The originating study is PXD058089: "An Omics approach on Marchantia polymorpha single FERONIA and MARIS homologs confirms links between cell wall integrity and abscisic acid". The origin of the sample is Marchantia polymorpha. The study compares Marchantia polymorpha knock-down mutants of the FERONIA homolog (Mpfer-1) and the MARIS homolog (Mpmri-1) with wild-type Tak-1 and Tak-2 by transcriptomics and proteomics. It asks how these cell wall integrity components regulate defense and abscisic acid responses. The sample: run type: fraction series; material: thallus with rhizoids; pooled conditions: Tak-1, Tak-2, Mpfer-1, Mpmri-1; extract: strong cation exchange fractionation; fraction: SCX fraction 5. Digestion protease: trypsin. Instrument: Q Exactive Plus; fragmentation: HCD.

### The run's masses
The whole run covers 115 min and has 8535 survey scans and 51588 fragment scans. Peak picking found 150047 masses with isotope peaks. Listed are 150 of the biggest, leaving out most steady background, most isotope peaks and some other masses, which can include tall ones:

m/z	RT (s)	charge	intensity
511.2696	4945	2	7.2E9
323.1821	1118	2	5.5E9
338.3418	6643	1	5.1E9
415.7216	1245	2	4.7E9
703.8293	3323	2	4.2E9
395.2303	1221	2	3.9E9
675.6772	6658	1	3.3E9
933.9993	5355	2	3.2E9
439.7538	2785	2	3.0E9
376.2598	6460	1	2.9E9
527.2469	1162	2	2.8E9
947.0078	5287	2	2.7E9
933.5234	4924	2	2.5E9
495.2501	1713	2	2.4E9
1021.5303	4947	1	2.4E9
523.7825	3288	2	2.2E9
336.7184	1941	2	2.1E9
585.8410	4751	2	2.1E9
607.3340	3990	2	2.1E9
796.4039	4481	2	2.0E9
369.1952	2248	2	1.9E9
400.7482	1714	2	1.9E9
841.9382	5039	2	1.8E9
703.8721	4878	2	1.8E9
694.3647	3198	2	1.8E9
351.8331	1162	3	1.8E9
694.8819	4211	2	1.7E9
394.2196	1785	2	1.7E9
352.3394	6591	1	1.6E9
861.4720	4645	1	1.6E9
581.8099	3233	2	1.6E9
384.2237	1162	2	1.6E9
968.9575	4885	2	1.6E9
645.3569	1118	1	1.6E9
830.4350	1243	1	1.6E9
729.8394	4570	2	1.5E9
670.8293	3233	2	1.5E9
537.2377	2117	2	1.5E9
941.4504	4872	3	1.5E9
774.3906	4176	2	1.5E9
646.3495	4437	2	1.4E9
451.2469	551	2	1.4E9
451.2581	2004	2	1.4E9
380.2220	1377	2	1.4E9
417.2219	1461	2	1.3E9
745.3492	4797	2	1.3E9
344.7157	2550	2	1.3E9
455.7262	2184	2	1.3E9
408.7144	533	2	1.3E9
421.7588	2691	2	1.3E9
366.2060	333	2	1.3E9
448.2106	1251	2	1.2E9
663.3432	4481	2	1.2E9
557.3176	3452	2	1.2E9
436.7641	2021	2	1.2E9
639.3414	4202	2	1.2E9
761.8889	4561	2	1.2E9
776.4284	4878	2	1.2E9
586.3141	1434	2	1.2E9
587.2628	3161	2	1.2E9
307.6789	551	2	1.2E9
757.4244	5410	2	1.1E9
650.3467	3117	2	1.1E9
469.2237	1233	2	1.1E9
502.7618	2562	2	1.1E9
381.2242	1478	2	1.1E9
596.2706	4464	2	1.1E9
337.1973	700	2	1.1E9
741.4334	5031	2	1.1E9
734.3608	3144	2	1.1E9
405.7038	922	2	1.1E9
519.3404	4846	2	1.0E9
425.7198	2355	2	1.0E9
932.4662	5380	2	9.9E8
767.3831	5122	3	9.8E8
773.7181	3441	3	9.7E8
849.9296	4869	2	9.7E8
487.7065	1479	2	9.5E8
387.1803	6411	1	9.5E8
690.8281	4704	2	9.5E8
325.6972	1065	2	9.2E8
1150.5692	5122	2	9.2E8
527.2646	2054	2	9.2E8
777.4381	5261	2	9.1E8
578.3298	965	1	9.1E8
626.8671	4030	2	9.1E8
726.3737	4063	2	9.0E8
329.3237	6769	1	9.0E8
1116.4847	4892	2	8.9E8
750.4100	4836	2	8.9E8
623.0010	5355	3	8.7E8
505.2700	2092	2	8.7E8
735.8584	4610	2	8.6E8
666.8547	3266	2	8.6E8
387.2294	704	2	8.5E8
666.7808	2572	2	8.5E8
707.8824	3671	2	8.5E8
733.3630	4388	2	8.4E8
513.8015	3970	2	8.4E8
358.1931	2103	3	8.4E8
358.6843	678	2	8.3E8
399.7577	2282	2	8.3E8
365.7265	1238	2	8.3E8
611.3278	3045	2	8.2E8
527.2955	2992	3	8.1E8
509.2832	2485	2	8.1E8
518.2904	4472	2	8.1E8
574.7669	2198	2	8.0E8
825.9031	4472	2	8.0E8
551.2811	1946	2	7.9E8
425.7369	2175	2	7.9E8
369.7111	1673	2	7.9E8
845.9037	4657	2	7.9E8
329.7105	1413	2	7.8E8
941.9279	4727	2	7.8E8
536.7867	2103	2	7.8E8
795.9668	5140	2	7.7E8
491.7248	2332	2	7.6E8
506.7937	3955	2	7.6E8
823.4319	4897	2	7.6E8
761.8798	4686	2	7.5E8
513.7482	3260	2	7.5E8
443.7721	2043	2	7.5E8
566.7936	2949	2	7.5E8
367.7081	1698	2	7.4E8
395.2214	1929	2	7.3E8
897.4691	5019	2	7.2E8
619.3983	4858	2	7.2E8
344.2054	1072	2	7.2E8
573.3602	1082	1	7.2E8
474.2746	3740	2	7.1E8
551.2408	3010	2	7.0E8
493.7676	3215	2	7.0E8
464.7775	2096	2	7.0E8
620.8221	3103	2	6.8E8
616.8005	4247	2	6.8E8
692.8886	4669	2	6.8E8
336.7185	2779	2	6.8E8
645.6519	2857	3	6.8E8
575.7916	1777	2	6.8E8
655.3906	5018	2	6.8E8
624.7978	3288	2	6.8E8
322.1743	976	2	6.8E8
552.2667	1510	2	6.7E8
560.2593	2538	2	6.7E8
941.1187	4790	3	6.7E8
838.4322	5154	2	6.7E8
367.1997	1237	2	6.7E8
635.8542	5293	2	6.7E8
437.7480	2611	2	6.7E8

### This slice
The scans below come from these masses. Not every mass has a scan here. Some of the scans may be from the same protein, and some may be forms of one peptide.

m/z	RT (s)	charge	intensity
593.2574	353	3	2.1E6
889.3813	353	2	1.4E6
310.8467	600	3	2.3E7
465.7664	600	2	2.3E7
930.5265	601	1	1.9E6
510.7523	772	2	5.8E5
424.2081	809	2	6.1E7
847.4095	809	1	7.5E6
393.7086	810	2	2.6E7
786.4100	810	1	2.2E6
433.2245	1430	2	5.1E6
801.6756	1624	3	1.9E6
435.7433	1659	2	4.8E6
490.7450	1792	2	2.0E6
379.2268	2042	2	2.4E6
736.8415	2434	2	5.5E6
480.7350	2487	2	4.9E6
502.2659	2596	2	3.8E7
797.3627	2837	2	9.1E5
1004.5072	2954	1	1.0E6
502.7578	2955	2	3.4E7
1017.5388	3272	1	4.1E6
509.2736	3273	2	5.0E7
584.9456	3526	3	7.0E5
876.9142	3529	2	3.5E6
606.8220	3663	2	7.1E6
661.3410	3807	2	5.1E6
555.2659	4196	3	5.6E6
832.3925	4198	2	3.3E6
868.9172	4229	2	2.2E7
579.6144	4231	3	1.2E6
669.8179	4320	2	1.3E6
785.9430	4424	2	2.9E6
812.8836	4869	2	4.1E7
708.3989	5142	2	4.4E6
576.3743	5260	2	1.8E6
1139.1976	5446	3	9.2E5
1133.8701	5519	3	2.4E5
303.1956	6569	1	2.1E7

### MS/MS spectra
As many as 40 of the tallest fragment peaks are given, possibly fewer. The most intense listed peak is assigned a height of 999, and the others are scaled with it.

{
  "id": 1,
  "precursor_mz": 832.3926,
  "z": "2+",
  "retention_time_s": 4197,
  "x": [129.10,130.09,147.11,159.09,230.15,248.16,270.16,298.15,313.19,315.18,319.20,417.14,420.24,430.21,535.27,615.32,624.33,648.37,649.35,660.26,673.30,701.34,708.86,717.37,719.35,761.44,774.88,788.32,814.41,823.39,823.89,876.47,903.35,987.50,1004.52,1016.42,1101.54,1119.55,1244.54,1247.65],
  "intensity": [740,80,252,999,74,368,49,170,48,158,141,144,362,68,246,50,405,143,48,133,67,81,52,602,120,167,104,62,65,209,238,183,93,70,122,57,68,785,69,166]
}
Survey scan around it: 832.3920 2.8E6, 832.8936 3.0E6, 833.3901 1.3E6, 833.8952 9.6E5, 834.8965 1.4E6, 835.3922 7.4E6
Proposed peptide: DDWKDQDLLDTATK
Estimated confidence: 0.99
From: Flavin-containing monooxygenase (Mp_1g26010, A0AAF6AUD6)
Peak assignments:
* 129.10 = y1-H2O
* 130.09 = y1-NH3
* 147.11 = y1
* 159.09 = immonium W
* 230.15 = y2-H2O
* 248.16 = y2
* 315.18 = int. WK
* 319.20 = y3
* 417.14 = b3
* 420.24 = y4
* 535.27 = y5
* 615.32 = y11-H2O++
* 624.33 = y11++
* 660.26 = b5
* 673.30 = b11++
* 708.86 = y12-NH3++
* 717.37 = y12++
* 761.44 = y7
* 774.88 = y13++
* 788.32 = b6
* 823.39 = p-H2O++
* 823.89 = p-NH3++
* 876.47 = y8
* 903.35 = b7
* 987.50 = y9-NH3
* 1004.52 = y9
* 1016.42 = b8
* 1101.54 = y10-H2O
* 1119.55 = y10
* 1244.54 = b10
* 1247.65 = y11

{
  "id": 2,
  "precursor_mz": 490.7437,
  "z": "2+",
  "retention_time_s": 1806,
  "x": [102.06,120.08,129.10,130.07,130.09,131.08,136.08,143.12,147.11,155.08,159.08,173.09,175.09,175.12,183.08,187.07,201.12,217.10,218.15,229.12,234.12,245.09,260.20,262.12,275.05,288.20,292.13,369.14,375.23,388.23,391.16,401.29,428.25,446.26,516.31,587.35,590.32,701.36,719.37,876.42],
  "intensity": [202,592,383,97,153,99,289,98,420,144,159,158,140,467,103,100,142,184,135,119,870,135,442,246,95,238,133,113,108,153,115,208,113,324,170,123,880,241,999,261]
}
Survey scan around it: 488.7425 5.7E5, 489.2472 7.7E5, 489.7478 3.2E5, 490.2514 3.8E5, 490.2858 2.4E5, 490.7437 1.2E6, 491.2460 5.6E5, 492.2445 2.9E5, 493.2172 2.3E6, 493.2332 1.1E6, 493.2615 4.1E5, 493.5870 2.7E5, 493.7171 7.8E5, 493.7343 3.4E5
Proposed peptide: NFETTVNR
Estimated confidence: 0.95
From: J domain-containing protein (AXG93_1881s1130, A0A176W5M5)
Peak assignments:
* 102.06 = immonium E
* 120.08 = immonium F
* 175.12 = y1
* 201.12 = int. TV
* 234.12 = a2
* 245.09 = b2-NH3
* 262.12 = b2
* 388.23 = y3
* 391.16 = b3
* 590.32 = y5
* 701.36 = y6-H2O
* 719.37 = y6

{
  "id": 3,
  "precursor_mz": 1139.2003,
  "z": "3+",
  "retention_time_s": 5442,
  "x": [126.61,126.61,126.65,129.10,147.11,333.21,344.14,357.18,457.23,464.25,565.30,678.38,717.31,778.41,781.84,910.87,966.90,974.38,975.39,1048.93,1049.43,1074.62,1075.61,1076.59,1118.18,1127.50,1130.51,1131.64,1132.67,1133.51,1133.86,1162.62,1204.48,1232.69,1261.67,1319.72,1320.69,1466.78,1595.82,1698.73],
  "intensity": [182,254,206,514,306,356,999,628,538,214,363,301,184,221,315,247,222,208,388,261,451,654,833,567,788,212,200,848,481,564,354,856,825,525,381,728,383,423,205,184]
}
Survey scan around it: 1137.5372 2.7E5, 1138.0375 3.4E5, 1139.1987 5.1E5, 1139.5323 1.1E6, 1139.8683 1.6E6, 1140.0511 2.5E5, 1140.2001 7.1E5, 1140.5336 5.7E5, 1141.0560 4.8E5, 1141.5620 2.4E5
Proposed peptide: (ac)-SARPM(ox)EEDTEKTEEEEFSTGPLSVLTMSVK
Estimated confidence: 0.99
From: Small nuclear ribonucleoprotein Sm D2 (Mp_3g10740, A0AAF6AZG7)
Peak assignments:
* 129.10 = y1-H2O
* 147.11 = y1
* 333.21 = y3
* 357.18 = b3
* 464.25 = y4
* 565.30 = y5
* 678.38 = y6
* 717.31 = b12++
* 781.84 = b13++
* 910.87 = b15++
* 966.90 = b16-NH3++
* 974.38 = b8
* 975.39 = b16++
* 1048.93 = b17++
* 1049.43 = b17++ iso1
* 1074.62 = y10
* 1131.64 = y11
* 1133.51 = p-NH3+++
* 1204.48 = b10
* 1232.69 = y12
* 1319.72 = y13
* 1466.78 = y14
* 1595.82 = y15

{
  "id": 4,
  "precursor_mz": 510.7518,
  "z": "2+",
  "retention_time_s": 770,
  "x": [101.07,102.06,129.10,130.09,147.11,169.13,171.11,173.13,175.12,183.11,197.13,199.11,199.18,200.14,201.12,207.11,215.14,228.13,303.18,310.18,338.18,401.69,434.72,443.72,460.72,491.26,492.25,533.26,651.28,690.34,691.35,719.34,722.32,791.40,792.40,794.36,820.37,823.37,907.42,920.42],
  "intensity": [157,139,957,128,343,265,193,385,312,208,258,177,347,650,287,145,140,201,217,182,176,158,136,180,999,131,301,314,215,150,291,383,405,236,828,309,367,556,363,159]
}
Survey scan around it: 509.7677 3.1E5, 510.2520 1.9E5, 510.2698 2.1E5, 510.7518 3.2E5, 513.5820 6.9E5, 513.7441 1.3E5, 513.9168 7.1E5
Proposed peptide: LSTGETEQR
Estimated confidence: 0.95
From: Calcineurin-like phosphoesterase domain-containing protein (Mp_3g22150, A0AAF6B3H1)
Peak assignments:
* 101.07 = immonium Q
* 102.06 = immonium E
* 173.13 = a2
* 175.12 = y1
* 183.11 = b2-H2O
* 201.12 = b2
* 303.18 = y2
* 401.69 = y7-H2O++
* 533.26 = y4
* 719.34 = y6
* 820.37 = y7
* 907.42 = y8
Probable second peptide in the scan: VPTAC(cam)STQR/2 at m/z 510.25, with b2 197.13, y4 491.26, y5 651.28, y6 722.32, y7 823.37, y8 920.42

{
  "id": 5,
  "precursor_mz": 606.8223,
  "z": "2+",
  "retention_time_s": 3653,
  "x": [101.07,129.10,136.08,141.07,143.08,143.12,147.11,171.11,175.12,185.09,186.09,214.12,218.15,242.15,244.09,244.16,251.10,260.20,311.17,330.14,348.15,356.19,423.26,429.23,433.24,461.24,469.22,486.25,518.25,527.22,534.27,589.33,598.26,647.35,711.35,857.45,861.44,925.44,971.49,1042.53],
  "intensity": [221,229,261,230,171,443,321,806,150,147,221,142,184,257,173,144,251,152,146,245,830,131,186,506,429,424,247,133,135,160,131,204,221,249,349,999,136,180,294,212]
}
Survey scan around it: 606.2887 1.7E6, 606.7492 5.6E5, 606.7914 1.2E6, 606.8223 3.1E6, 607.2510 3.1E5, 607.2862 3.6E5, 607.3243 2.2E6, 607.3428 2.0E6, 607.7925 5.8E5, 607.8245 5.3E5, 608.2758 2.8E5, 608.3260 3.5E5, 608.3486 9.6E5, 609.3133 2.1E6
Proposed peptide: VAANPDQWIAK
Estimated confidence: 0.99
From: 60S ribosomal export protein NMD3 (Mp_7g19550, A0AAF6C1H1)
Peak assignments:
* 101.07 = immonium Q
* 129.10 = y1-H2O
* 143.12 = a2
* 147.11 = y1
* 171.11 = b2
* 218.15 = y2
* 242.15 = b3
* 356.19 = b4
* 429.23 = y7++
* 486.25 = y8++
* 527.22 = int. PDQW
* 711.35 = int. PDQWIA
* 857.45 = y7
* 971.49 = y8
* 1042.53 = y9

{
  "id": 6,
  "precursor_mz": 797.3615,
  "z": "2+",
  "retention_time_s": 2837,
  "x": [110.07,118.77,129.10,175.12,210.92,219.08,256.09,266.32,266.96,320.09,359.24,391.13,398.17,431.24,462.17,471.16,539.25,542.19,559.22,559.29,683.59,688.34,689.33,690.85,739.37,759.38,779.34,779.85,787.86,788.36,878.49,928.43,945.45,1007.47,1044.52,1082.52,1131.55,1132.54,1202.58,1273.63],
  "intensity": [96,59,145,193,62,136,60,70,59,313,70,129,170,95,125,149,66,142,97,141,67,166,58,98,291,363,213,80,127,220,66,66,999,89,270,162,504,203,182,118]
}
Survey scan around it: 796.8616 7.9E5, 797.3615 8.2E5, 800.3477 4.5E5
Proposed peptide: GDM(ox)AASVWAEQQQR picked at isotope +1
Estimated confidence: 0.99
From: J domain-containing protein (AXG93_1881s1130, A0A176W5M5)
Peak assignments:
* 175.12 = y1
* 219.08 = int. M(ox)A
* 256.09 = b3-CH4SO
* 320.09 = b3
* 391.13 = b4
* 398.17 = b5-CH4SO
* 431.24 = y3
* 462.17 = b5
* 559.29 = y4
* 688.34 = y5
* 759.38 = y6
* 787.86 = p-H2O++
* 788.36 = p-NH3++
* 928.43 = y7-NH3
* 945.45 = y7
* 1044.52 = y8
* 1131.55 = y9
* 1202.58 = y10
* 1273.63 = y11

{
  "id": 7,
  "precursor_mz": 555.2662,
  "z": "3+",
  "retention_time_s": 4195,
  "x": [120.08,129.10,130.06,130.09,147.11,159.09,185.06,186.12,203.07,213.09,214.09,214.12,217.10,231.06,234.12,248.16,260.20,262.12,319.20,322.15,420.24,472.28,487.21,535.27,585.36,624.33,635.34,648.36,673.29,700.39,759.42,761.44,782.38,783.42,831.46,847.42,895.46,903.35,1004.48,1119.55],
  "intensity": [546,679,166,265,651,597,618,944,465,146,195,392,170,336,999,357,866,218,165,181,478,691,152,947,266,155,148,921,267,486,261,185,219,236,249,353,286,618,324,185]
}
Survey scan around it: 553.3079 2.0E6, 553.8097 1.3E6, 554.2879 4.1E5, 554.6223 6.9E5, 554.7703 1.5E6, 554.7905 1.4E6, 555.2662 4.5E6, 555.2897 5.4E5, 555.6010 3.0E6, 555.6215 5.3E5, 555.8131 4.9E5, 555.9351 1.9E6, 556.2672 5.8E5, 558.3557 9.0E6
The same neutral mass as scan 1, at another charge and at about the same time. Recurring here: scan 1's y1, y2, y3, y4, y5, y7, y10 and y11++.
Proposed peptide: DDWKDQDLLDTATK
Estimated confidence: 0.99
From: Flavin-containing monooxygenase (Mp_1g26010, A0AAF6AUD6)
Peak assignments:
* 129.10 = y1-H2O
* 130.09 = y1-NH3
* 147.11 = y1
* 159.09 = immonium W
* 203.07 = a2
* 231.06 = b2
* 248.16 = y2
* 319.20 = y3
* 420.24 = y4
* 487.21 = int. KDQD
* 535.27 = y5
* 624.33 = y11++
* 648.36 = y6
* 673.29 = b11++
* 761.44 = y7
* 903.35 = b7
* 1119.55 = y10

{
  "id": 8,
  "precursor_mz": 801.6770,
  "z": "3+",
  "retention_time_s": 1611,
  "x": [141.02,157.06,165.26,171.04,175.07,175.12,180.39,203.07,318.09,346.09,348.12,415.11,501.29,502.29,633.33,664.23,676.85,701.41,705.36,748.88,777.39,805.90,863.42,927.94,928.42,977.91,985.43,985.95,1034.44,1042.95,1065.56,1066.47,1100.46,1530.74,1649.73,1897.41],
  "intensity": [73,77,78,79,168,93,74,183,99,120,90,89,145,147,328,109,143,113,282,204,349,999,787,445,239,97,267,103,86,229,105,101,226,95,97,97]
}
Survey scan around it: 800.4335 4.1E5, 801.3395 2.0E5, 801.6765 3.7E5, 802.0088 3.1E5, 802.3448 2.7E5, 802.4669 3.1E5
Proposed peptide: SDDDDEDGGSGSPTQQANTRPPR picked at isotope +1
Estimated confidence: 0.99
From: 2-phosphoglycerate kinase (MARPO_0072s0015, A0A2R6WN27)
Peak assignments:
* 175.07 = a2
* 175.12 = y1
* 203.07 = b2
* 318.09 = b3
* 346.09 = int. DDD
* 415.11 = b4-H2O
* 633.33 = y11++
* 676.85 = y12++
* 705.36 = y13++
* 748.88 = y14++
* 777.39 = y15++
* 805.90 = y16++
* 863.42 = y17++
* 927.94 = y18++
* 985.43 = y19++
* 1034.44 = y20-NH3++
* 1042.95 = y20++
* 1100.46 = y21++

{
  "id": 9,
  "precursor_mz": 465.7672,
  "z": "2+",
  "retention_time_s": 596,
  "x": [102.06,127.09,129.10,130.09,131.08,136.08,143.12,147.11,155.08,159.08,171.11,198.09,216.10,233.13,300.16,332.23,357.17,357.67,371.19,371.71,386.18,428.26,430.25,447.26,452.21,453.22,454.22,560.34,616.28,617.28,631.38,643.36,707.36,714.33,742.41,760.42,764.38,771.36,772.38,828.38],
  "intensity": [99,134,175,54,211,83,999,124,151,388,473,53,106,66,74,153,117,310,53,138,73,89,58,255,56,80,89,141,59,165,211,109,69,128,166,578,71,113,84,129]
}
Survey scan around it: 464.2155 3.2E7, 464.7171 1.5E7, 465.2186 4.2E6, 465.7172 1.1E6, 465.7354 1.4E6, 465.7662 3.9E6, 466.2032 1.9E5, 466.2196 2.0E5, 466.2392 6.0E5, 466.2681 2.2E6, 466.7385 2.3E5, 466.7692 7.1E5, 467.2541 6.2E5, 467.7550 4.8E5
Proposed peptide: AVEALN(deam)GKK
Estimated confidence: 0.99
From: Polyadenylate-binding protein (Mp_7g18970, A0AAF6C198)
Peak assignments:
* 102.06 = immonium E
* 129.10 = y1-H2O
* 130.09 = y1-NH3
* 143.12 = a2
* 147.11 = y1
* 171.11 = b2
* 300.16 = b3
* 332.23 = y3
* 371.19 = b4
* 371.71 = y7-H2O++
* 430.25 = y8++
* 447.26 = y4
* 560.34 = y5
* 631.38 = y6
* 742.41 = y7-H2O
* 760.42 = y7

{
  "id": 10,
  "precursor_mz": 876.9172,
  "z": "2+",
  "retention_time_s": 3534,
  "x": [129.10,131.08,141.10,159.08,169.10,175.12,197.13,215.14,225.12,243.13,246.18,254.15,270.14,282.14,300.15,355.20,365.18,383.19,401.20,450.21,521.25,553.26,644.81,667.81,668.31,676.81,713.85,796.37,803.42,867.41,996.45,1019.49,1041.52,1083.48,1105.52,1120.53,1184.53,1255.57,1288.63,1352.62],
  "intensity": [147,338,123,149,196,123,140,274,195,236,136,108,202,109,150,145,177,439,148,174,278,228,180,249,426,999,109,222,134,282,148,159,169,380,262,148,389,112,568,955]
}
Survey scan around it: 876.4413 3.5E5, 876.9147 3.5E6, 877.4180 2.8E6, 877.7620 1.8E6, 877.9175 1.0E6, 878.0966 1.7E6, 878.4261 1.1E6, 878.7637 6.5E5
Proposed peptide: ELGTPATSEAQFAQM(ox)R
Estimated confidence: 0.99
From: Polyadenylate-binding protein (Mp_7g18970, A0AAF6C198)
Peak assignments:
* 131.08 = int. GT-CO
* 141.10 = int. PA-CO
* 159.08 = int. GT
* 169.10 = int. PA
* 175.12 = y1
* 215.14 = a2
* 225.12 = b2-H2O
* 243.13 = b2
* 270.14 = int. TPA
* 282.14 = b3-H2O
* 300.15 = b3
* 383.19 = b4-H2O
* 401.20 = b4
* 450.21 = y3
* 521.25 = y4
* 644.81 = y12-CH4SO++
* 667.81 = y12-H2O++
* 668.31 = y5
* 676.81 = y12++
* 796.37 = y6
* 803.42 = y7-CH4SO
* 867.41 = y7
* 996.45 = y8
* 1019.49 = y9-CH4SO
* 1083.48 = y9
* 1120.53 = y10-CH4SO
* 1184.53 = y10
* 1255.57 = y11
* 1288.63 = y12-CH4SO
* 1352.62 = y12

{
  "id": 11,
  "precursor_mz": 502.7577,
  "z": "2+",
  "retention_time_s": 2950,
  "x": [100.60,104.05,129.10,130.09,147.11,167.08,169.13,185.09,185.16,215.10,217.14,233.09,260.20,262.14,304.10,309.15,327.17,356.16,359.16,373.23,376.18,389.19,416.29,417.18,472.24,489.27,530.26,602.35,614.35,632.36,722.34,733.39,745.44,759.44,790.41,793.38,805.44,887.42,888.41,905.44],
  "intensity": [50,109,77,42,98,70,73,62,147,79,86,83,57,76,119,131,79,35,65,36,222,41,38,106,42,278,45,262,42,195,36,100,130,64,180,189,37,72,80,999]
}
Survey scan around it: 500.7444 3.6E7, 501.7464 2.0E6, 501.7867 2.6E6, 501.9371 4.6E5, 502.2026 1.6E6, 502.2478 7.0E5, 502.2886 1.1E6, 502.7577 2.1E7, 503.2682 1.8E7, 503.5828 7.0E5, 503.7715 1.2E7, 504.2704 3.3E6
Proposed peptide: VN(deam)GMLLNDK
Estimated confidence: 0.99
From: Polyadenylate-binding protein (Mp_7g18970, A0AAF6C198)
Peak assignments:
* 104.05 = immonium M
* 129.10 = y1-H2O
* 130.09 = y1-NH3
* 147.11 = y1
* 215.10 = b2
* 262.14 = y2
* 304.10 = int. N(deam)GM
* 359.16 = y3-NH3
* 376.18 = y3
* 417.18 = int. N(deam)GML
* 472.24 = y4-NH3
* 489.27 = y4
* 602.35 = y5
* 733.39 = y6
* 790.41 = y7
* 887.42 = y8-H2O
* 888.41 = y8-NH3
* 905.44 = y8

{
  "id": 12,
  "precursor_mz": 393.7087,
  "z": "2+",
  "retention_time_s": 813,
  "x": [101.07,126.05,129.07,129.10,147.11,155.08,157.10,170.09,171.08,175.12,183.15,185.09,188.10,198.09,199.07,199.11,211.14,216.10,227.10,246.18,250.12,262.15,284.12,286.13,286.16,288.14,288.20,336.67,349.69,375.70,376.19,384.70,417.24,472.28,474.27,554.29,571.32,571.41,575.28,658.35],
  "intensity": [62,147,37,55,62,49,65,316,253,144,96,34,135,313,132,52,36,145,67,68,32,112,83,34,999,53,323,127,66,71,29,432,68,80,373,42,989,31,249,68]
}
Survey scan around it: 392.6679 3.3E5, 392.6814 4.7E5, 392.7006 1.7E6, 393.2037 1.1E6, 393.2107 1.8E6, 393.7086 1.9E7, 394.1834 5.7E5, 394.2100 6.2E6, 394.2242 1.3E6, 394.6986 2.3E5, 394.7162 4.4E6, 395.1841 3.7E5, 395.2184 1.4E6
Proposed peptide: QSPGELR
Estimated confidence: 0.99
From: UBC core domain-containing protein (MARPO_0122s0005, A0A2R6W9P4)
Peak assignments:
* 101.07 = a1
* 155.08 = int. PG
* 157.10 = int. SP-CO
* 175.12 = y1
* 185.09 = int. SP
* 188.10 = a2
* 198.09 = b2-H2O
* 199.07 = b2-NH3
* 216.10 = b2
* 284.12 = int. PGE
* 286.16 = y5++
* 288.20 = y2
* 384.70 = p-H2O++
* 417.24 = y3
* 474.27 = y4
* 554.29 = y5-NH3
* 571.32 = y5
* 658.35 = y6

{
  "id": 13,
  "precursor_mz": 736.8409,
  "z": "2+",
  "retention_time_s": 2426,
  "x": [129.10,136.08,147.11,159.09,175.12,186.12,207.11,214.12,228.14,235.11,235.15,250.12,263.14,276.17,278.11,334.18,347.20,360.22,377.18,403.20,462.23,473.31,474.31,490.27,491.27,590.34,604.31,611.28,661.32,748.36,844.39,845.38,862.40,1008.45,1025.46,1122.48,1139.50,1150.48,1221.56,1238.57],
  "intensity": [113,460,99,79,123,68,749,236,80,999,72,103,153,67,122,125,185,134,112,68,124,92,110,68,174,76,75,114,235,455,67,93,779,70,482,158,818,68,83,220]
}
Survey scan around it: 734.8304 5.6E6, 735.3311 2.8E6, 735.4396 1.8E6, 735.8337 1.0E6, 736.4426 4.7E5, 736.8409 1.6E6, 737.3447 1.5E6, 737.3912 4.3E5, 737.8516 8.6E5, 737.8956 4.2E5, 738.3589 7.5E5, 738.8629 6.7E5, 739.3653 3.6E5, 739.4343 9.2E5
Proposed peptide: AYVNYNSAQDATR
Estimated confidence: 0.99
From: Polyadenylate-binding protein (Mp_7g18970, A0AAF6C198)
Peak assignments:
* 136.08 = immonium Y
* 175.12 = y1
* 186.12 = int. VN-CO
* 207.11 = a2
* 214.12 = int. VN
* 235.11 = b2
* 235.15 = int. YV-CO
* 250.12 = int. NY-CO
* 263.14 = int. YV
* 276.17 = y2
* 278.11 = int. NY
* 334.18 = b3
* 347.20 = y3
* 377.18 = int. YVN
* 462.23 = y4
* 611.28 = b5
* 661.32 = y6
* 748.36 = y7
* 844.39 = y8-H2O
* 845.38 = y8-NH3
* 862.40 = y8
* 1025.46 = y9
* 1122.48 = y10-NH3
* 1139.50 = y10
* 1221.56 = y11-NH3
* 1238.57 = y11

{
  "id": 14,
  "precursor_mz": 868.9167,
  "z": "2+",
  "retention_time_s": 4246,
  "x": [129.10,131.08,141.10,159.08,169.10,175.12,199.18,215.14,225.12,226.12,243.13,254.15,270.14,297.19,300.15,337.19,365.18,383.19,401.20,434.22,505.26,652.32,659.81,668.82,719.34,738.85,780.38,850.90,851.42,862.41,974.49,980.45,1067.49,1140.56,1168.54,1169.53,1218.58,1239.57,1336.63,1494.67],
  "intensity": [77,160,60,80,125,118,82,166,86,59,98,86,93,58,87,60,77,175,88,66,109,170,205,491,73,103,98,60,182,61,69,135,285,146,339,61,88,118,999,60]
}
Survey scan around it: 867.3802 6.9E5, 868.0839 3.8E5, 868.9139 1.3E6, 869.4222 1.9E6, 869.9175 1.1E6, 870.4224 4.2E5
Against scan 10, the neutral mass is about 16.00 Da lighter. Shared peaks include that scan's b2, b3, b4 and y1. Moved by the same mass: scan 10's y3 to 434.22, y4 to 505.26, y5 to 652.32, y6 to 780.38, y7 to 851.42.
Proposed peptide: ELGTPATSEAQFAQMR
Estimated confidence: 0.99
From: Polyadenylate-binding protein (Mp_7g18970, A0AAF6C198)
Peak assignments:
* 131.08 = int. GT-CO
* 141.10 = int. PA-CO
* 159.08 = int. GT
* 169.10 = int. PA
* 175.12 = y1
* 215.14 = a2
* 225.12 = b2-H2O
* 243.13 = b2
* 270.14 = int. TPA
* 300.15 = b3
* 383.19 = b4-H2O
* 401.20 = b4
* 434.22 = y3
* 505.26 = y4
* 652.32 = y5
* 659.81 = y12-H2O++
* 668.82 = y12++
* 719.34 = y13++
* 738.85 = y14-H2O++
* 780.38 = y6
* 851.42 = y7
* 980.45 = y8
* 1067.49 = y9
* 1168.54 = y10
* 1239.57 = y11
* 1336.63 = y12

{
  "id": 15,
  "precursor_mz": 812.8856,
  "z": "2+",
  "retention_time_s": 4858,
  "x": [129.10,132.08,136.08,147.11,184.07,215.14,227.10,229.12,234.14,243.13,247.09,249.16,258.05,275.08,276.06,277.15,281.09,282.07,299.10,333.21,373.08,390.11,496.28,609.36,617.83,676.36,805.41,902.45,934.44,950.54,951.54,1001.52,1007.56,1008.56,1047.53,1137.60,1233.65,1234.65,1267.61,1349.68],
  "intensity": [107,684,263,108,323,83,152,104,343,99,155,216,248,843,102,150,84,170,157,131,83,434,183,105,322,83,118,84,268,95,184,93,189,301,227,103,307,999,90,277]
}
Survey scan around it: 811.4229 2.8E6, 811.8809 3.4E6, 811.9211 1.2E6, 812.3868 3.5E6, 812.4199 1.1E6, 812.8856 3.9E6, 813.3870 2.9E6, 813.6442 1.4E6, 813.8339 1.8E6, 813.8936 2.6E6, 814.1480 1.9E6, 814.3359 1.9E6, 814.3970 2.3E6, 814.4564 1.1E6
Proposed peptide: LDEGYIEEAETSLR
Estimated confidence: 0.90
From: Uncharacterized protein (AXG93_1862s1080, A0A176W9B3)
Peak assignments:
* 136.08 = immonium Y
* 229.12 = b2
* 676.36 = y6
* 805.41 = y7
* 934.44 = y8
* 1047.53 = y9
* 1267.61 = y11

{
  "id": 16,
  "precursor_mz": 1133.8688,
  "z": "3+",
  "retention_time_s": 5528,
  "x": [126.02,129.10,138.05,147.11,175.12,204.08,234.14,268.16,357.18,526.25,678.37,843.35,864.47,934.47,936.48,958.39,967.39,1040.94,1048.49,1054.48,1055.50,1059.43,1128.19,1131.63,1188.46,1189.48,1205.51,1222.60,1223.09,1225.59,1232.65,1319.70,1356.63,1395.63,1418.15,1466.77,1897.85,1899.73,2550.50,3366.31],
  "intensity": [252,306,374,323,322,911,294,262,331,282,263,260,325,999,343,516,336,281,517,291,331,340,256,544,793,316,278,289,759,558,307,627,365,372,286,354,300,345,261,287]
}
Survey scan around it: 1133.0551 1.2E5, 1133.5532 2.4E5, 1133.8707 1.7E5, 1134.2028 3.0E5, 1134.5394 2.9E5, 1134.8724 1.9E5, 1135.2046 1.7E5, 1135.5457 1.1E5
Relative to scan 3, this peptide measures about 15.99 Da lighter. The peaks in common include scan 3's b3, y1, y6, y11, y13 and y14. Shifted by that mass, divided by the ion's charge: scan 3's b8 to 958.39, b10 to 1188.46, b16++ to 967.39, b17++ to 1040.94.
Proposed peptide: (ac)-SARPMEEDTEKTEEEEFSTGPLSVLTMSVK
Estimated confidence: 0.90
From: Small nuclear ribonucleoprotein Sm D2 (Mp_3g10740, A0AAF6AZG7)
Peak assignments:
* 129.10 = y1-H2O
* 147.11 = y1
* 268.16 = int. GPL
* 357.18 = b3
* 678.37 = y6
* 843.35 = b7
* 864.47 = y8
* 958.39 = b8
* 967.39 = b16++
* 1040.94 = b17++
* 1059.43 = b9
* 1128.19 = p-NH3+++
* 1131.63 = y11
* 1188.46 = b10
* 1319.70 = y13
* 1418.15 = b25++
* 1466.77 = y14

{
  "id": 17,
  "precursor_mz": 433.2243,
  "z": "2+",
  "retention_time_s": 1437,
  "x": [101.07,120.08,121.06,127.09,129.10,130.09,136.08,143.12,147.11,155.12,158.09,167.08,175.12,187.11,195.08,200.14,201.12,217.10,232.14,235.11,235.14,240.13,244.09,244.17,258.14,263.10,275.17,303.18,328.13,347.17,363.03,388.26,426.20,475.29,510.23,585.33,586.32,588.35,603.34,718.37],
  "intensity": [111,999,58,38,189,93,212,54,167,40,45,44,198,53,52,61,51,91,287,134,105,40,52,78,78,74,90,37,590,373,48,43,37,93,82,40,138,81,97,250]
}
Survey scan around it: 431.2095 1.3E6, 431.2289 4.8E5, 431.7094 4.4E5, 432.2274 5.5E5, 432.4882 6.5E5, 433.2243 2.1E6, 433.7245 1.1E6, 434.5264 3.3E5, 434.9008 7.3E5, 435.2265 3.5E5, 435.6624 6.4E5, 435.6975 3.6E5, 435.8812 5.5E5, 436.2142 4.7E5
Proposed peptide: FDQSLQK
Estimated confidence: 0.99
From: 2-phosphoglycerate kinase (MARPO_0072s0015, A0A2R6WN27)
Peak assignments:
* 101.07 = immonium Q
* 120.08 = immonium F
* 129.10 = y1-H2O
* 130.09 = y1-NH3
* 147.11 = y1
* 201.12 = int. SL
* 235.11 = a2
* 244.09 = int. DQ
* 258.14 = y2-NH3
* 263.10 = b2
* 275.17 = y2
* 388.26 = y3
* 475.29 = y4
* 585.33 = y5-H2O
* 586.32 = y5-NH3
* 603.34 = y5
* 718.37 = y6

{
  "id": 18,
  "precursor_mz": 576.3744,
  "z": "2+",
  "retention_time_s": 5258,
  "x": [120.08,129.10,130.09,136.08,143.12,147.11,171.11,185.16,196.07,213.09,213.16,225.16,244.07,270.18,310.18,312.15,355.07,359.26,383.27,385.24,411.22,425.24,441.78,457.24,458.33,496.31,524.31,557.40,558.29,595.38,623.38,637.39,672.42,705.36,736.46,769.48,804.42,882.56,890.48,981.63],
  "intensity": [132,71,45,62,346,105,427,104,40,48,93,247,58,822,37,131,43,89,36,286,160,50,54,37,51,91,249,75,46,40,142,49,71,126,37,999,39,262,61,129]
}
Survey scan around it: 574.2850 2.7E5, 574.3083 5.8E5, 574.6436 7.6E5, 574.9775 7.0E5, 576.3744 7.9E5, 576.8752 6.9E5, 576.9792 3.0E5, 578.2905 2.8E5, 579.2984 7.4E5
Proposed peptide: GLVLPDVVLVK
Estimated confidence: 0.99
From: 60S ribosomal export protein NMD3 (Mp_7g19550, A0AAF6C1H1)
Peak assignments:
* 129.10 = y1-H2O
* 130.09 = y1-NH3
* 143.12 = a2
* 147.11 = y1
* 171.11 = b2
* 185.16 = int. LV-CO
* 213.09 = int. PD
* 213.16 = int. LV
* 270.18 = b3
* 312.15 = int. PDV
* 359.26 = y3
* 383.27 = b4
* 385.24 = y7++
* 411.22 = int. PDVV
* 425.24 = int. VLPD
* 441.78 = y8++
* 458.33 = y4
* 524.31 = int. PDVVL
* 557.40 = y5
* 623.38 = int. PDVVLV
* 672.42 = y6
* 769.48 = y7
* 882.56 = y8
* 981.63 = y9

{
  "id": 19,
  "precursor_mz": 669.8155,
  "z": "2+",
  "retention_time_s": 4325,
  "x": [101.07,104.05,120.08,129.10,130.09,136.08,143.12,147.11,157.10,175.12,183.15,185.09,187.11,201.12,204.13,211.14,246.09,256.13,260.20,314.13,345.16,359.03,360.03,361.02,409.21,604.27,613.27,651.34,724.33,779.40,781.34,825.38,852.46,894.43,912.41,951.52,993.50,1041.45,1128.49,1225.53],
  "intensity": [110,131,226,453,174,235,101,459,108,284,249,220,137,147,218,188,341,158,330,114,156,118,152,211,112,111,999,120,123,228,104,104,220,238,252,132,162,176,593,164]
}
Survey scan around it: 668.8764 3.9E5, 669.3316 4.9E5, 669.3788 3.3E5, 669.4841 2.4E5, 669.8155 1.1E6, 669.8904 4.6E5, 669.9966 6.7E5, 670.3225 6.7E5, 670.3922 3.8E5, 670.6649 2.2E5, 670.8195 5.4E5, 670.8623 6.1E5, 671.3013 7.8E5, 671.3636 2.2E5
Proposed peptide: LPSESTMMSDLK
Estimated confidence: 0.99
From: Flavin-containing monooxygenase (Mp_1g26010, A0AAF6AUD6)
Peak assignments:
* 104.05 = immonium M
* 129.10 = y1-H2O
* 130.09 = y1-NH3
* 147.11 = y1
* 157.10 = int. PS-CO
* 183.15 = a2
* 185.09 = int. PS
* 211.14 = b2
* 260.20 = y2
* 314.13 = int. PSE
* 604.27 = y11-H2O++
* 613.27 = y11++
* 724.33 = y6
* 825.38 = y7
* 912.41 = y8
* 1041.45 = y9
* 1128.49 = y10
* 1225.53 = y11

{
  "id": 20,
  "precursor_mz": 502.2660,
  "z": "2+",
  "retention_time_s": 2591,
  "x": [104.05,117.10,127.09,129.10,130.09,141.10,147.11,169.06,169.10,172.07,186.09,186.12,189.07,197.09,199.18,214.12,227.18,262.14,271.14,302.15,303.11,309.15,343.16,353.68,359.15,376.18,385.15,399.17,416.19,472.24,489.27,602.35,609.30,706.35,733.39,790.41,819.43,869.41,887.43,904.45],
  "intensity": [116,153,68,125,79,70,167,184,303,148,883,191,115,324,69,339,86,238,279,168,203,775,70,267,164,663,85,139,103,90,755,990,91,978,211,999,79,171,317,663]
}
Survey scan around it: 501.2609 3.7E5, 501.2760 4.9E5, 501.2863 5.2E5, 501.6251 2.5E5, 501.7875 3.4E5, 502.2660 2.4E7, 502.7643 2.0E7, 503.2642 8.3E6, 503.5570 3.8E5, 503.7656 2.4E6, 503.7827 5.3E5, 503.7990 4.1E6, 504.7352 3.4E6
Relative to scan 11, this peptide measures about 0.98 Da lighter. The peaks in common include scan 11's y1, y2, y3, y4, y5, y6 and y7. Moved by the same mass: that scan's b2 to 214.12, y8 to 904.45.
Proposed peptide: VNGMLLNDK
Estimated confidence: 0.99
From: Polyadenylate-binding protein (Mp_7g18970, A0AAF6C198)
Peak assignments:
* 104.05 = immonium M
* 129.10 = y1-H2O
* 130.09 = y1-NH3
* 147.11 = y1
* 172.07 = int. NG
* 186.12 = a2
* 189.07 = int. GM
* 197.09 = b2-NH3
* 199.18 = int. LL-CO
* 214.12 = b2
* 227.18 = int. LL
* 262.14 = y2
* 271.14 = b3
* 302.15 = int. GML
* 303.11 = int. NGM
* 343.16 = int. LND
* 359.15 = y3-NH3
* 376.18 = y3
* 385.15 = b4-NH3
* 416.19 = int. NGML
* 472.24 = y4-NH3
* 489.27 = y4
* 602.35 = y5
* 733.39 = y6
* 790.41 = y7
* 887.43 = y8-NH3
* 904.45 = y8

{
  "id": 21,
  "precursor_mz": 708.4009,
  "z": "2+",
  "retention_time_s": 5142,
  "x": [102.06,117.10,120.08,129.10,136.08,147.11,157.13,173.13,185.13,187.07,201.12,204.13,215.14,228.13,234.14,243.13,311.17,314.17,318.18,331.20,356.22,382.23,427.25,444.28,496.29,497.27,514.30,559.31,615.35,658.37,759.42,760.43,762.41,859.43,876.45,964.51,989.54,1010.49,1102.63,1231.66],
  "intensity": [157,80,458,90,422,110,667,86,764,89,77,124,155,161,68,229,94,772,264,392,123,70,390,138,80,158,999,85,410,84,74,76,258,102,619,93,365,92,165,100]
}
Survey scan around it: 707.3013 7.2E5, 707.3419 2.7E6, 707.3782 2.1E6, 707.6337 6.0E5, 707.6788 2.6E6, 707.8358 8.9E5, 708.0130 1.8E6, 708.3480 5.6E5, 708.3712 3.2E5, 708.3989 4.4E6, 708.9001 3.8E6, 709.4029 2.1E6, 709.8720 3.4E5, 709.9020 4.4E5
Proposed peptide: ALELLNFTPVNGK
Estimated confidence: 0.99
From: Polyadenylate-binding protein (Mp_7g18970, A0AAF6C198)
Peak assignments:
* 102.06 = immonium E
* 120.08 = immonium F
* 129.10 = y1-H2O
* 147.11 = y1
* 157.13 = a2
* 185.13 = b2
* 204.13 = y2
* 215.14 = int. LE-CO
* 228.13 = int. LN
* 243.13 = int. LE
* 311.17 = int. PVN
* 314.17 = b3
* 318.18 = y3
* 356.22 = int. LEL
* 427.25 = b4
* 497.27 = y5-NH3
* 514.30 = y5
* 615.35 = y6
* 762.41 = y7
* 859.43 = y8-NH3
* 876.45 = y8
* 989.54 = y9
* 1102.63 = y10
* 1231.66 = y11

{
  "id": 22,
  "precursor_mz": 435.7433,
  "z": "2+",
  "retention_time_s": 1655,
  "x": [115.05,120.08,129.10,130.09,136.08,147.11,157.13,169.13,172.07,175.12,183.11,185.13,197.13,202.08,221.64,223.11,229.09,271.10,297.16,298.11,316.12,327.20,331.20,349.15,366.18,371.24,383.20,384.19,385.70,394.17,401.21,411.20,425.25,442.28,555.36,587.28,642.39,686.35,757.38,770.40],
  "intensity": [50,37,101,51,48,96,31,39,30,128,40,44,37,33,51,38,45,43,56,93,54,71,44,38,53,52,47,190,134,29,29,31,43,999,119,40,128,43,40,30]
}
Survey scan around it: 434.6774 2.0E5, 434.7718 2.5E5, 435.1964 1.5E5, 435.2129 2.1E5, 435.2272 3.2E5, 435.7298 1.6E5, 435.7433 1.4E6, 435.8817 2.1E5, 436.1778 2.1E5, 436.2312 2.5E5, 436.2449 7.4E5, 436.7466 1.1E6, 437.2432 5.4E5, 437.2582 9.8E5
Proposed peptide: GGNSLPVAR
Estimated confidence: 0.99
From: Uncharacterized protein (AXG93_1862s1080, A0A176W9B3)
Peak assignments:
* 115.05 = b2
* 169.13 = int. PV-CO
* 172.07 = int. GN
* 175.12 = y1
* 197.13 = int. PV
* 202.08 = int. NS
* 221.64 = y4++
* 229.09 = b3
* 298.11 = b4-H2O
* 316.12 = b4
* 411.20 = b5-H2O
* 425.25 = y4-NH3
* 442.28 = y4
* 555.36 = y5
* 642.39 = y6

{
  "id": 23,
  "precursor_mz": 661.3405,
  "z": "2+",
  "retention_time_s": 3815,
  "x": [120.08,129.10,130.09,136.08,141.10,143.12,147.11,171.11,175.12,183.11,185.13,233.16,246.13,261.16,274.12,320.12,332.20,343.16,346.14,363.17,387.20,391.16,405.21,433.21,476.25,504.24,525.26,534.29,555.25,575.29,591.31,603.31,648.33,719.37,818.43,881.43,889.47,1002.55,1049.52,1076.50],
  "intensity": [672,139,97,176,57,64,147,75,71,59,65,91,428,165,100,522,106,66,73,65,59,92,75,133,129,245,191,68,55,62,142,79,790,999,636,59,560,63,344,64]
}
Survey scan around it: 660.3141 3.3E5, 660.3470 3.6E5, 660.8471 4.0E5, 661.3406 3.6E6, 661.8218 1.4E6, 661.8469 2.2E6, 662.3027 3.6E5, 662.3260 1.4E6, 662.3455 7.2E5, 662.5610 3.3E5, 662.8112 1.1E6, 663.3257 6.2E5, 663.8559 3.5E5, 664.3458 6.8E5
Proposed peptide: GDFLAVAGGGSGSVK
Estimated confidence: 0.99
From: Uncharacterized protein (AXG93_3546s1160, A0A176WQF5)
Peak assignments:
* 120.08 = immonium F
* 129.10 = y1-H2O
* 130.09 = y1-NH3
* 143.12 = int. AV-CO
* 147.11 = y1
* 171.11 = int. AV
* 185.13 = int. LA
* 233.16 = int. FL-CO
* 261.16 = int. FL
* 320.12 = b3
* 332.20 = int. FLA
* 405.21 = a4
* 433.21 = b4
* 476.25 = a5
* 504.24 = b5
* 534.29 = y6
* 591.31 = y7
* 603.31 = b6
* 648.33 = y8
* 719.37 = y9
* 818.43 = y10
* 889.47 = y11
* 1002.55 = y12
* 1076.50 = b13

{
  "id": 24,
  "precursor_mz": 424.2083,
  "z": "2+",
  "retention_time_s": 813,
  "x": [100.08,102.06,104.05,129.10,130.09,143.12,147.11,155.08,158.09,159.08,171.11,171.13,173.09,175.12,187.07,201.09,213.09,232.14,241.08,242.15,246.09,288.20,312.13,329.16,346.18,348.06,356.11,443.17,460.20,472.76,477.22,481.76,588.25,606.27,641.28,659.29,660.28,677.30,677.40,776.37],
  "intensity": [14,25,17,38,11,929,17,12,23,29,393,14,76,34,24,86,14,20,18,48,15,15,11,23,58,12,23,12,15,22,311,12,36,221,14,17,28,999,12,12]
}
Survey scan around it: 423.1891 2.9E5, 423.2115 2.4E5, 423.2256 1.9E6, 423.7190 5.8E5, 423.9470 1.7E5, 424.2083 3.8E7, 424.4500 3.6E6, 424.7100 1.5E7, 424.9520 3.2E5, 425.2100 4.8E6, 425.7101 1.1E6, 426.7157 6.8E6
Proposed peptide: AVAEMNGR
Estimated confidence: 0.99
From: Polyadenylate-binding protein (Mp_7g18970, A0AAF6C198)
Peak assignments:
* 102.06 = immonium E
* 104.05 = immonium M
* 143.12 = a2
* 158.09 = y1-NH3
* 171.11 = b2
* 173.09 = int. AE-CO
* 175.12 = y1
* 201.09 = int. AE
* 232.14 = y2
* 242.15 = b3
* 246.09 = int. MN
* 329.16 = y3-NH3
* 346.18 = y3
* 460.20 = y4-NH3
* 477.22 = y4
* 588.25 = y5-H2O
* 606.27 = y5
* 659.29 = y6-H2O
* 660.28 = y6-NH3
* 677.30 = y6
* 776.37 = y7

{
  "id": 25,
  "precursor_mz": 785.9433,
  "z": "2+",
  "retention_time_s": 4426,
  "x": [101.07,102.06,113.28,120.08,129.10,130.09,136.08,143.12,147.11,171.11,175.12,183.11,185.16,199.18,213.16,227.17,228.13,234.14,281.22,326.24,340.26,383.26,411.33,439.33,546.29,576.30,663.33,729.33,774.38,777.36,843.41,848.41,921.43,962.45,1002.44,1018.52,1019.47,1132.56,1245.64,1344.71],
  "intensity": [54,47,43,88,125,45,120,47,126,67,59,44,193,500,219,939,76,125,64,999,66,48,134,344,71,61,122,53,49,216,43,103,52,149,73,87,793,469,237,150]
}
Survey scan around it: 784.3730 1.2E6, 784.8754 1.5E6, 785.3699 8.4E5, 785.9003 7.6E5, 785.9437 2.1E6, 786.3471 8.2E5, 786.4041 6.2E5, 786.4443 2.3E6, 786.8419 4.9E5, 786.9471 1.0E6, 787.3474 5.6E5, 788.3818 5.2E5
Proposed peptide: IIVIIGNANSGGDISK
Estimated confidence: 0.99
From: Flavin-containing monooxygenase (Mp_1g26010, A0AAF6AUD6)
Peak assignments:
* 129.10 = y1-H2O
* 130.09 = y1-NH3
* 143.12 = int. IG-CO
* 147.11 = y1
* 171.11 = int. IG
* 185.16 = int. IV-CO
* 199.18 = a2
* 213.16 = int. IV
* 227.17 = b2
* 234.14 = y2
* 326.24 = b3
* 383.26 = int. VIIG
* 411.33 = a4
* 439.33 = b4
* 576.30 = y6
* 663.33 = y7
* 777.36 = y8
* 848.41 = y9
* 962.45 = y10
* 1002.44 = y11-NH3
* 1019.47 = y11
* 1132.56 = y12
* 1245.64 = y13
* 1344.71 = y14

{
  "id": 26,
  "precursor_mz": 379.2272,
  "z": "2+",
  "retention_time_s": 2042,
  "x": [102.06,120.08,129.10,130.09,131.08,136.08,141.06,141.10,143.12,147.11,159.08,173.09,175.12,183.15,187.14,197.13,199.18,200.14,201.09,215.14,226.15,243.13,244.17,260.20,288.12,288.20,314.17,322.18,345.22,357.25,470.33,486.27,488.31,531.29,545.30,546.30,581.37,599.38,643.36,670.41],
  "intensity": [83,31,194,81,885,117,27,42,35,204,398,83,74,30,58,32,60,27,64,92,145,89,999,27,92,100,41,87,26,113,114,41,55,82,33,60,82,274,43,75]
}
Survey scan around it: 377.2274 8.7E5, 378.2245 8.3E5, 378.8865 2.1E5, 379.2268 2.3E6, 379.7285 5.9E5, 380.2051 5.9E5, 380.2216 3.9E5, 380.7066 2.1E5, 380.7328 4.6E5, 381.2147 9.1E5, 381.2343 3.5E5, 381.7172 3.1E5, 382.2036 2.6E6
Proposed peptide: SAELLPK
Estimated confidence: 0.99
From: Uncharacterized protein (AXG93_1862s1080, A0A176W9B3)
Peak assignments:
* 102.06 = immonium E
* 129.10 = y1-H2O
* 130.09 = y1-NH3
* 131.08 = a2
* 141.06 = b2-H2O
* 147.11 = y1
* 159.08 = b2
* 173.09 = int. AE-CO
* 201.09 = int. AE
* 215.14 = int. EL-CO
* 226.15 = y2-H2O
* 243.13 = int. EL
* 244.17 = y2
* 288.12 = b3
* 314.17 = int. AEL
* 357.25 = y3
* 470.33 = y4
* 581.37 = y5-H2O
* 599.38 = y5
* 670.41 = y6

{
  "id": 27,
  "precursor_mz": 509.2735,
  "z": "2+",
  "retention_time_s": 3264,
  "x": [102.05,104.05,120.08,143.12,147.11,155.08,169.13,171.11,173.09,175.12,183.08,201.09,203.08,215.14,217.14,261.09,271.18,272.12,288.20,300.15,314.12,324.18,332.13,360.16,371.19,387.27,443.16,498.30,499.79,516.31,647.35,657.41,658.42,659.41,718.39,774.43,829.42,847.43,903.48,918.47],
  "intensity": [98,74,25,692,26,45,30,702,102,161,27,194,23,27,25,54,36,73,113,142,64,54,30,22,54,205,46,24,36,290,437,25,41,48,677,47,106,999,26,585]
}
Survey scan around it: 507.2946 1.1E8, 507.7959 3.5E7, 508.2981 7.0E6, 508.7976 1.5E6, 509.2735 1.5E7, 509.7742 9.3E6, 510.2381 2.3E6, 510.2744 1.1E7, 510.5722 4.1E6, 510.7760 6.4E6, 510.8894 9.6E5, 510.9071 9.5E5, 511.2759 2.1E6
Proposed peptide: VAEAMEVLR
Estimated confidence: 0.99
From: Polyadenylate-binding protein (Mp_7g18970, A0AAF6C198)
Peak assignments:
* 102.05 = immonium E
* 104.05 = immonium M
* 143.12 = a2
* 171.11 = b2
* 173.09 = int. AE-CO
* 175.12 = y1
* 183.08 = int. AE-H2O
* 201.09 = int. AE
* 203.08 = int. AM
* 261.09 = int. ME
* 271.18 = y2-NH3
* 272.12 = int. AEA
* 288.20 = y2
* 300.15 = b3
* 314.12 = int. EAM-H2O
* 324.18 = y5++
* 332.13 = int. EAM
* 360.16 = int. MEV
* 371.19 = b4
* 387.27 = y3
* 498.30 = y4-H2O
* 516.31 = y4
* 647.35 = y5
* 718.39 = y6
* 829.42 = y7-H2O
* 847.43 = y7
* 918.47 = y8

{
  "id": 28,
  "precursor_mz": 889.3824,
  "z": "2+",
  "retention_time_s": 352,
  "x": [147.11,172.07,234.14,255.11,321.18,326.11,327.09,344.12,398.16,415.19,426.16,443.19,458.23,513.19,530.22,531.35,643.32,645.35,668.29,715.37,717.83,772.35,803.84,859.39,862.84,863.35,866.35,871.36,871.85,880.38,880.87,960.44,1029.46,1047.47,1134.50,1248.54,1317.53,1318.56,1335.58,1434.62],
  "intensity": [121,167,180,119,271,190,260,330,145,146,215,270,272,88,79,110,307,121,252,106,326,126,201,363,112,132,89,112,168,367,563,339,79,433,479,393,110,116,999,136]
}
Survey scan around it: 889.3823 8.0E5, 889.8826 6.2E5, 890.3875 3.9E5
Proposed peptide: GNGDVSNSSTSEGQHSSK
Estimated confidence: 0.99
From: 2-phosphoglycerate kinase (MARPO_0072s0015, A0A2R6WN27)
Peak assignments:
* 147.11 = y1
* 172.07 = b2
* 234.14 = y2
* 321.18 = y3
* 326.11 = b4-H2O
* 327.09 = b4-NH3
* 344.12 = b4
* 415.19 = a5
* 426.16 = b5-NH3
* 443.19 = b5
* 458.23 = y4
* 513.19 = b6-NH3
* 530.22 = b6
* 643.32 = y6
* 668.29 = y13++
* 717.83 = y14++
* 772.35 = y7
* 803.84 = y16++
* 859.39 = y8
* 880.87 = p-NH3++
* 960.44 = y9
* 1029.46 = y10-H2O
* 1047.47 = y10
* 1134.50 = y11
* 1248.54 = y12
* 1318.56 = y13-NH3
* 1335.58 = y13

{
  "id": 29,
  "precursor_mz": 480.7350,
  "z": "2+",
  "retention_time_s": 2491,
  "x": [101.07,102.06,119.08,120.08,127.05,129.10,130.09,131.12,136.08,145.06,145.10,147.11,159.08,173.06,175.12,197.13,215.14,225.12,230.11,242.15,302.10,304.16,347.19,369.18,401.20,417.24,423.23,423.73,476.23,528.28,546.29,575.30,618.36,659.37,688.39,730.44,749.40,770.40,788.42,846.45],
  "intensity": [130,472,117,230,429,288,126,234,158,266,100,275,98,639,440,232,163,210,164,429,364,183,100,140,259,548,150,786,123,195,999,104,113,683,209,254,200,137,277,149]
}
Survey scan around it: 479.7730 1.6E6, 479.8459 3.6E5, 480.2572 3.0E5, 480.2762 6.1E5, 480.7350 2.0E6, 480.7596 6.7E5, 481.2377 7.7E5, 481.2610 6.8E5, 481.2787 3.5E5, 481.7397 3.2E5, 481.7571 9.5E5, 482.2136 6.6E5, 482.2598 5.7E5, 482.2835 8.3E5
Proposed peptide: GDELELER
Estimated confidence: 0.99
From: Uncharacterized protein (AXG93_3546s1160, A0A176WQF5)
Peak assignments:
* 102.06 = immonium E
* 145.06 = a2
* 173.06 = b2
* 175.12 = y1
* 302.10 = b3
* 304.16 = y2
* 417.24 = y3
* 528.28 = y4-H2O
* 546.29 = y4
* 659.37 = y5
* 770.40 = y6-H2O
* 788.42 = y6

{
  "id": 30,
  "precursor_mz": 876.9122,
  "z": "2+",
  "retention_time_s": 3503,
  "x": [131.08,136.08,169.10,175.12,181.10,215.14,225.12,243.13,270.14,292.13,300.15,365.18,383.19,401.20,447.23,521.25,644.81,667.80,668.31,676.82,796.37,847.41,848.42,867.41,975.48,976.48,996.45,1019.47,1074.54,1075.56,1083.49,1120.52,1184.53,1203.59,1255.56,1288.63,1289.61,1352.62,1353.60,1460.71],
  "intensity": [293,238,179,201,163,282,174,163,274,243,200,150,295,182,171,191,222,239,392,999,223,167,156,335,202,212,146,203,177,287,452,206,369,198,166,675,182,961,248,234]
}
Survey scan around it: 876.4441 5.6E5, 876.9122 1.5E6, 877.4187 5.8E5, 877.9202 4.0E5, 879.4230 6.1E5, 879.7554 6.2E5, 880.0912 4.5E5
The same precursor as scan 10. Recurring here: scan 10's y6, y7, y8, y9, y10, y11, y12 and y12++.
Proposed peptide: ELGTPATSEAQFAQM(ox)R
Estimated confidence: 0.99
From: Polyadenylate-binding protein (Mp_7g18970, A0AAF6C198)
Peak assignments:
* 169.10 = int. PA
* 175.12 = y1
* 215.14 = a2
* 225.12 = b2-H2O
* 243.13 = b2
* 270.14 = int. TPA
* 300.15 = b3
* 383.19 = b4-H2O
* 401.20 = b4
* 521.25 = y4
* 644.81 = y12-CH4SO++
* 667.80 = y12-H2O++
* 668.31 = y5
* 676.82 = y12++
* 796.37 = y6
* 867.41 = y7
* 996.45 = y8
* 1083.49 = y9
* 1184.53 = y10
* 1255.56 = y11
* 1352.62 = y12

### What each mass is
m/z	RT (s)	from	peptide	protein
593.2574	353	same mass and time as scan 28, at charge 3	GNGDVSNSSTSEGQHSSK	2-phosphoglycerate kinase (A0A2R6WN27)
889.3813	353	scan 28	GNGDVSNSSTSEGQHSSK	2-phosphoglycerate kinase (A0A2R6WN27)
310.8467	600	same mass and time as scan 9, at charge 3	AVEALN(deam)GKK	Polyadenylate-binding protein (A0AAF6C198)
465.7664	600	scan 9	AVEALN(deam)GKK	Polyadenylate-binding protein (A0AAF6C198)
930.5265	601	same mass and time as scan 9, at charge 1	AVEALN(deam)GKK	Polyadenylate-binding protein (A0AAF6C198)
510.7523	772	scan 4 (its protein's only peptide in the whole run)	LSTGETEQR	Calcineurin-like phosphoesterase domain-containing protein (A0AAF6B3H1) (rests on one peptide)
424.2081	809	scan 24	AVAEMNGR	Polyadenylate-binding protein (A0AAF6C198)
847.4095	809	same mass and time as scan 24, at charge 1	AVAEMNGR	Polyadenylate-binding protein (A0AAF6C198)
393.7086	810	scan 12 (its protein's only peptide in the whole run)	QSPGELR	UBC core domain-containing protein (A0A2R6W9P4) (rests on one peptide)
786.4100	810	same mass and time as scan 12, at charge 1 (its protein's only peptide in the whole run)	QSPGELR	UBC core domain-containing protein (A0A2R6W9P4) (rests on one peptide)
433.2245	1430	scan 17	FDQSLQK	2-phosphoglycerate kinase (A0A2R6WN27)
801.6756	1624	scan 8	SDDDDEDGGSGSPTQQANTRPPR picked at isotope +1	2-phosphoglycerate kinase (A0A2R6WN27)
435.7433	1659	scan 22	GGNSLPVAR	Uncharacterized protein (A0A176W9B3)
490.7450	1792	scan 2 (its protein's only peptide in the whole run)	NFETTVNR	J domain-containing protein (A0A176W5M5) (rests on one peptide)
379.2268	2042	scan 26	SAELLPK	Uncharacterized protein (A0A176W9B3)
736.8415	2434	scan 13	AYVNYNSAQDATR	Polyadenylate-binding protein (A0AAF6C198)
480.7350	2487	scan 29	GDELELER	Uncharacterized protein (A0A176WQF5)
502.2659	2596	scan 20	VNGMLLNDK	Polyadenylate-binding protein (A0AAF6C198)
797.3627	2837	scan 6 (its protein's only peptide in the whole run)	GDM(ox)AASVWAEQQQR picked at isotope +1	J domain-containing protein (A0A176W5M5) (rests on one peptide)
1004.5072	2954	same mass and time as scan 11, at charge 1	VN(deam)GMLLNDK	Polyadenylate-binding protein (A0AAF6C198)
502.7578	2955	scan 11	VN(deam)GMLLNDK	Polyadenylate-binding protein (A0AAF6C198)
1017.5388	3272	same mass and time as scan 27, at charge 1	VAEAMEVLR	Polyadenylate-binding protein (A0AAF6C198)
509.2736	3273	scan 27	VAEAMEVLR	Polyadenylate-binding protein (A0AAF6C198)
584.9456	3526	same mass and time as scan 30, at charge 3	ELGTPATSEAQFAQM(ox)R	Polyadenylate-binding protein (A0AAF6C198)
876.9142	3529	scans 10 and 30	ELGTPATSEAQFAQM(ox)R	Polyadenylate-binding protein (A0AAF6C198)
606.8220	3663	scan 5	VAANPDQWIAK	60S ribosomal export protein NMD3 (A0AAF6C1H1)
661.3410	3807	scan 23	GDFLAVAGGGSGSVK	Uncharacterized protein (A0A176WQF5)
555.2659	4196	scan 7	DDWKDQDLLDTATK	Flavin-containing monooxygenase (A0AAF6AUD6)
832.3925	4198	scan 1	DDWKDQDLLDTATK	Flavin-containing monooxygenase (A0AAF6AUD6)
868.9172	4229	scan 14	ELGTPATSEAQFAQMR	Polyadenylate-binding protein (A0AAF6C198)
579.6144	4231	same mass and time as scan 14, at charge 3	ELGTPATSEAQFAQMR	Polyadenylate-binding protein (A0AAF6C198)
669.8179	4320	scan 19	LPSESTMMSDLK	Flavin-containing monooxygenase (A0AAF6AUD6)
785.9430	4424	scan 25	IIVIIGNANSGGDISK	Flavin-containing monooxygenase (A0AAF6AUD6)
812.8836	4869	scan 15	LDEGYIEEAETSLR	Uncharacterized protein (A0A176W9B3)
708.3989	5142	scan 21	ALELLNFTPVNGK	Polyadenylate-binding protein (A0AAF6C198)
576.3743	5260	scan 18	GLVLPDVVLVK	60S ribosomal export protein NMD3 (A0AAF6C1H1)
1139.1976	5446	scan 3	(ac)-SARPM(ox)EEDTEKTEEEEFSTGPLSVLTMSVK	Small nuclear ribonucleoprotein Sm D2 (A0AAF6AZG7)
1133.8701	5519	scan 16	(ac)-SARPMEEDTEKTEEEEFSTGPLSVLTMSVK	Small nuclear ribonucleoprotein Sm D2 (A0AAF6AZG7)
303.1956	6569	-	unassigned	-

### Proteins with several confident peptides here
- Scans 1, 7, 19 and 25: 3 peptides of Flavin-containing monooxygenase (Mp_1g26010, A0AAF6AUD6). These scans cover residues 303-318, 448-459 and 522-535 of its 549 residues.
- Scans 2 and 6: 2 peptides of J domain-containing protein (AXG93_1881s1130, A0A176W5M5). These scans cover residues 238-251 and 362-369 of its 409 residues.
- Scans 5 and 18: 2 peptides of 60S ribosomal export protein NMD3 (Mp_7g19550, A0AAF6C1H1). These scans cover residues 151-161 and 395-405 of its 519 residues.
- Scans 8, 17 and 28: 3 peptides of 2-phosphoglycerate kinase (MARPO_0072s0015, A0A2R6WN27). These scans cover residues 10-32, 275-292 and 330-336 of its 527 residues.
- Scans 9, 10, 11, 13, 14, 20, 21, 24, 27 and 30: 7 peptides of Polyadenylate-binding protein (Mp_7g18970, A0AAF6C198). These scans cover residues 71-96, 175-183, 262-270, 365-372, 404-419 and 640-648 of its 671 residues.
- Scans 15, 22 and 26: 3 peptides of Uncharacterized protein (AXG93_1862s1080, A0A176W9B3). These scans cover residues 45-58, 188-194 and 645-653 of its 746 residues.
- Scans 23 and 29: 2 peptides of Uncharacterized protein (AXG93_3546s1160, A0A176WQF5). These scans cover residues 47-54 and 114-128 of its 324 residues.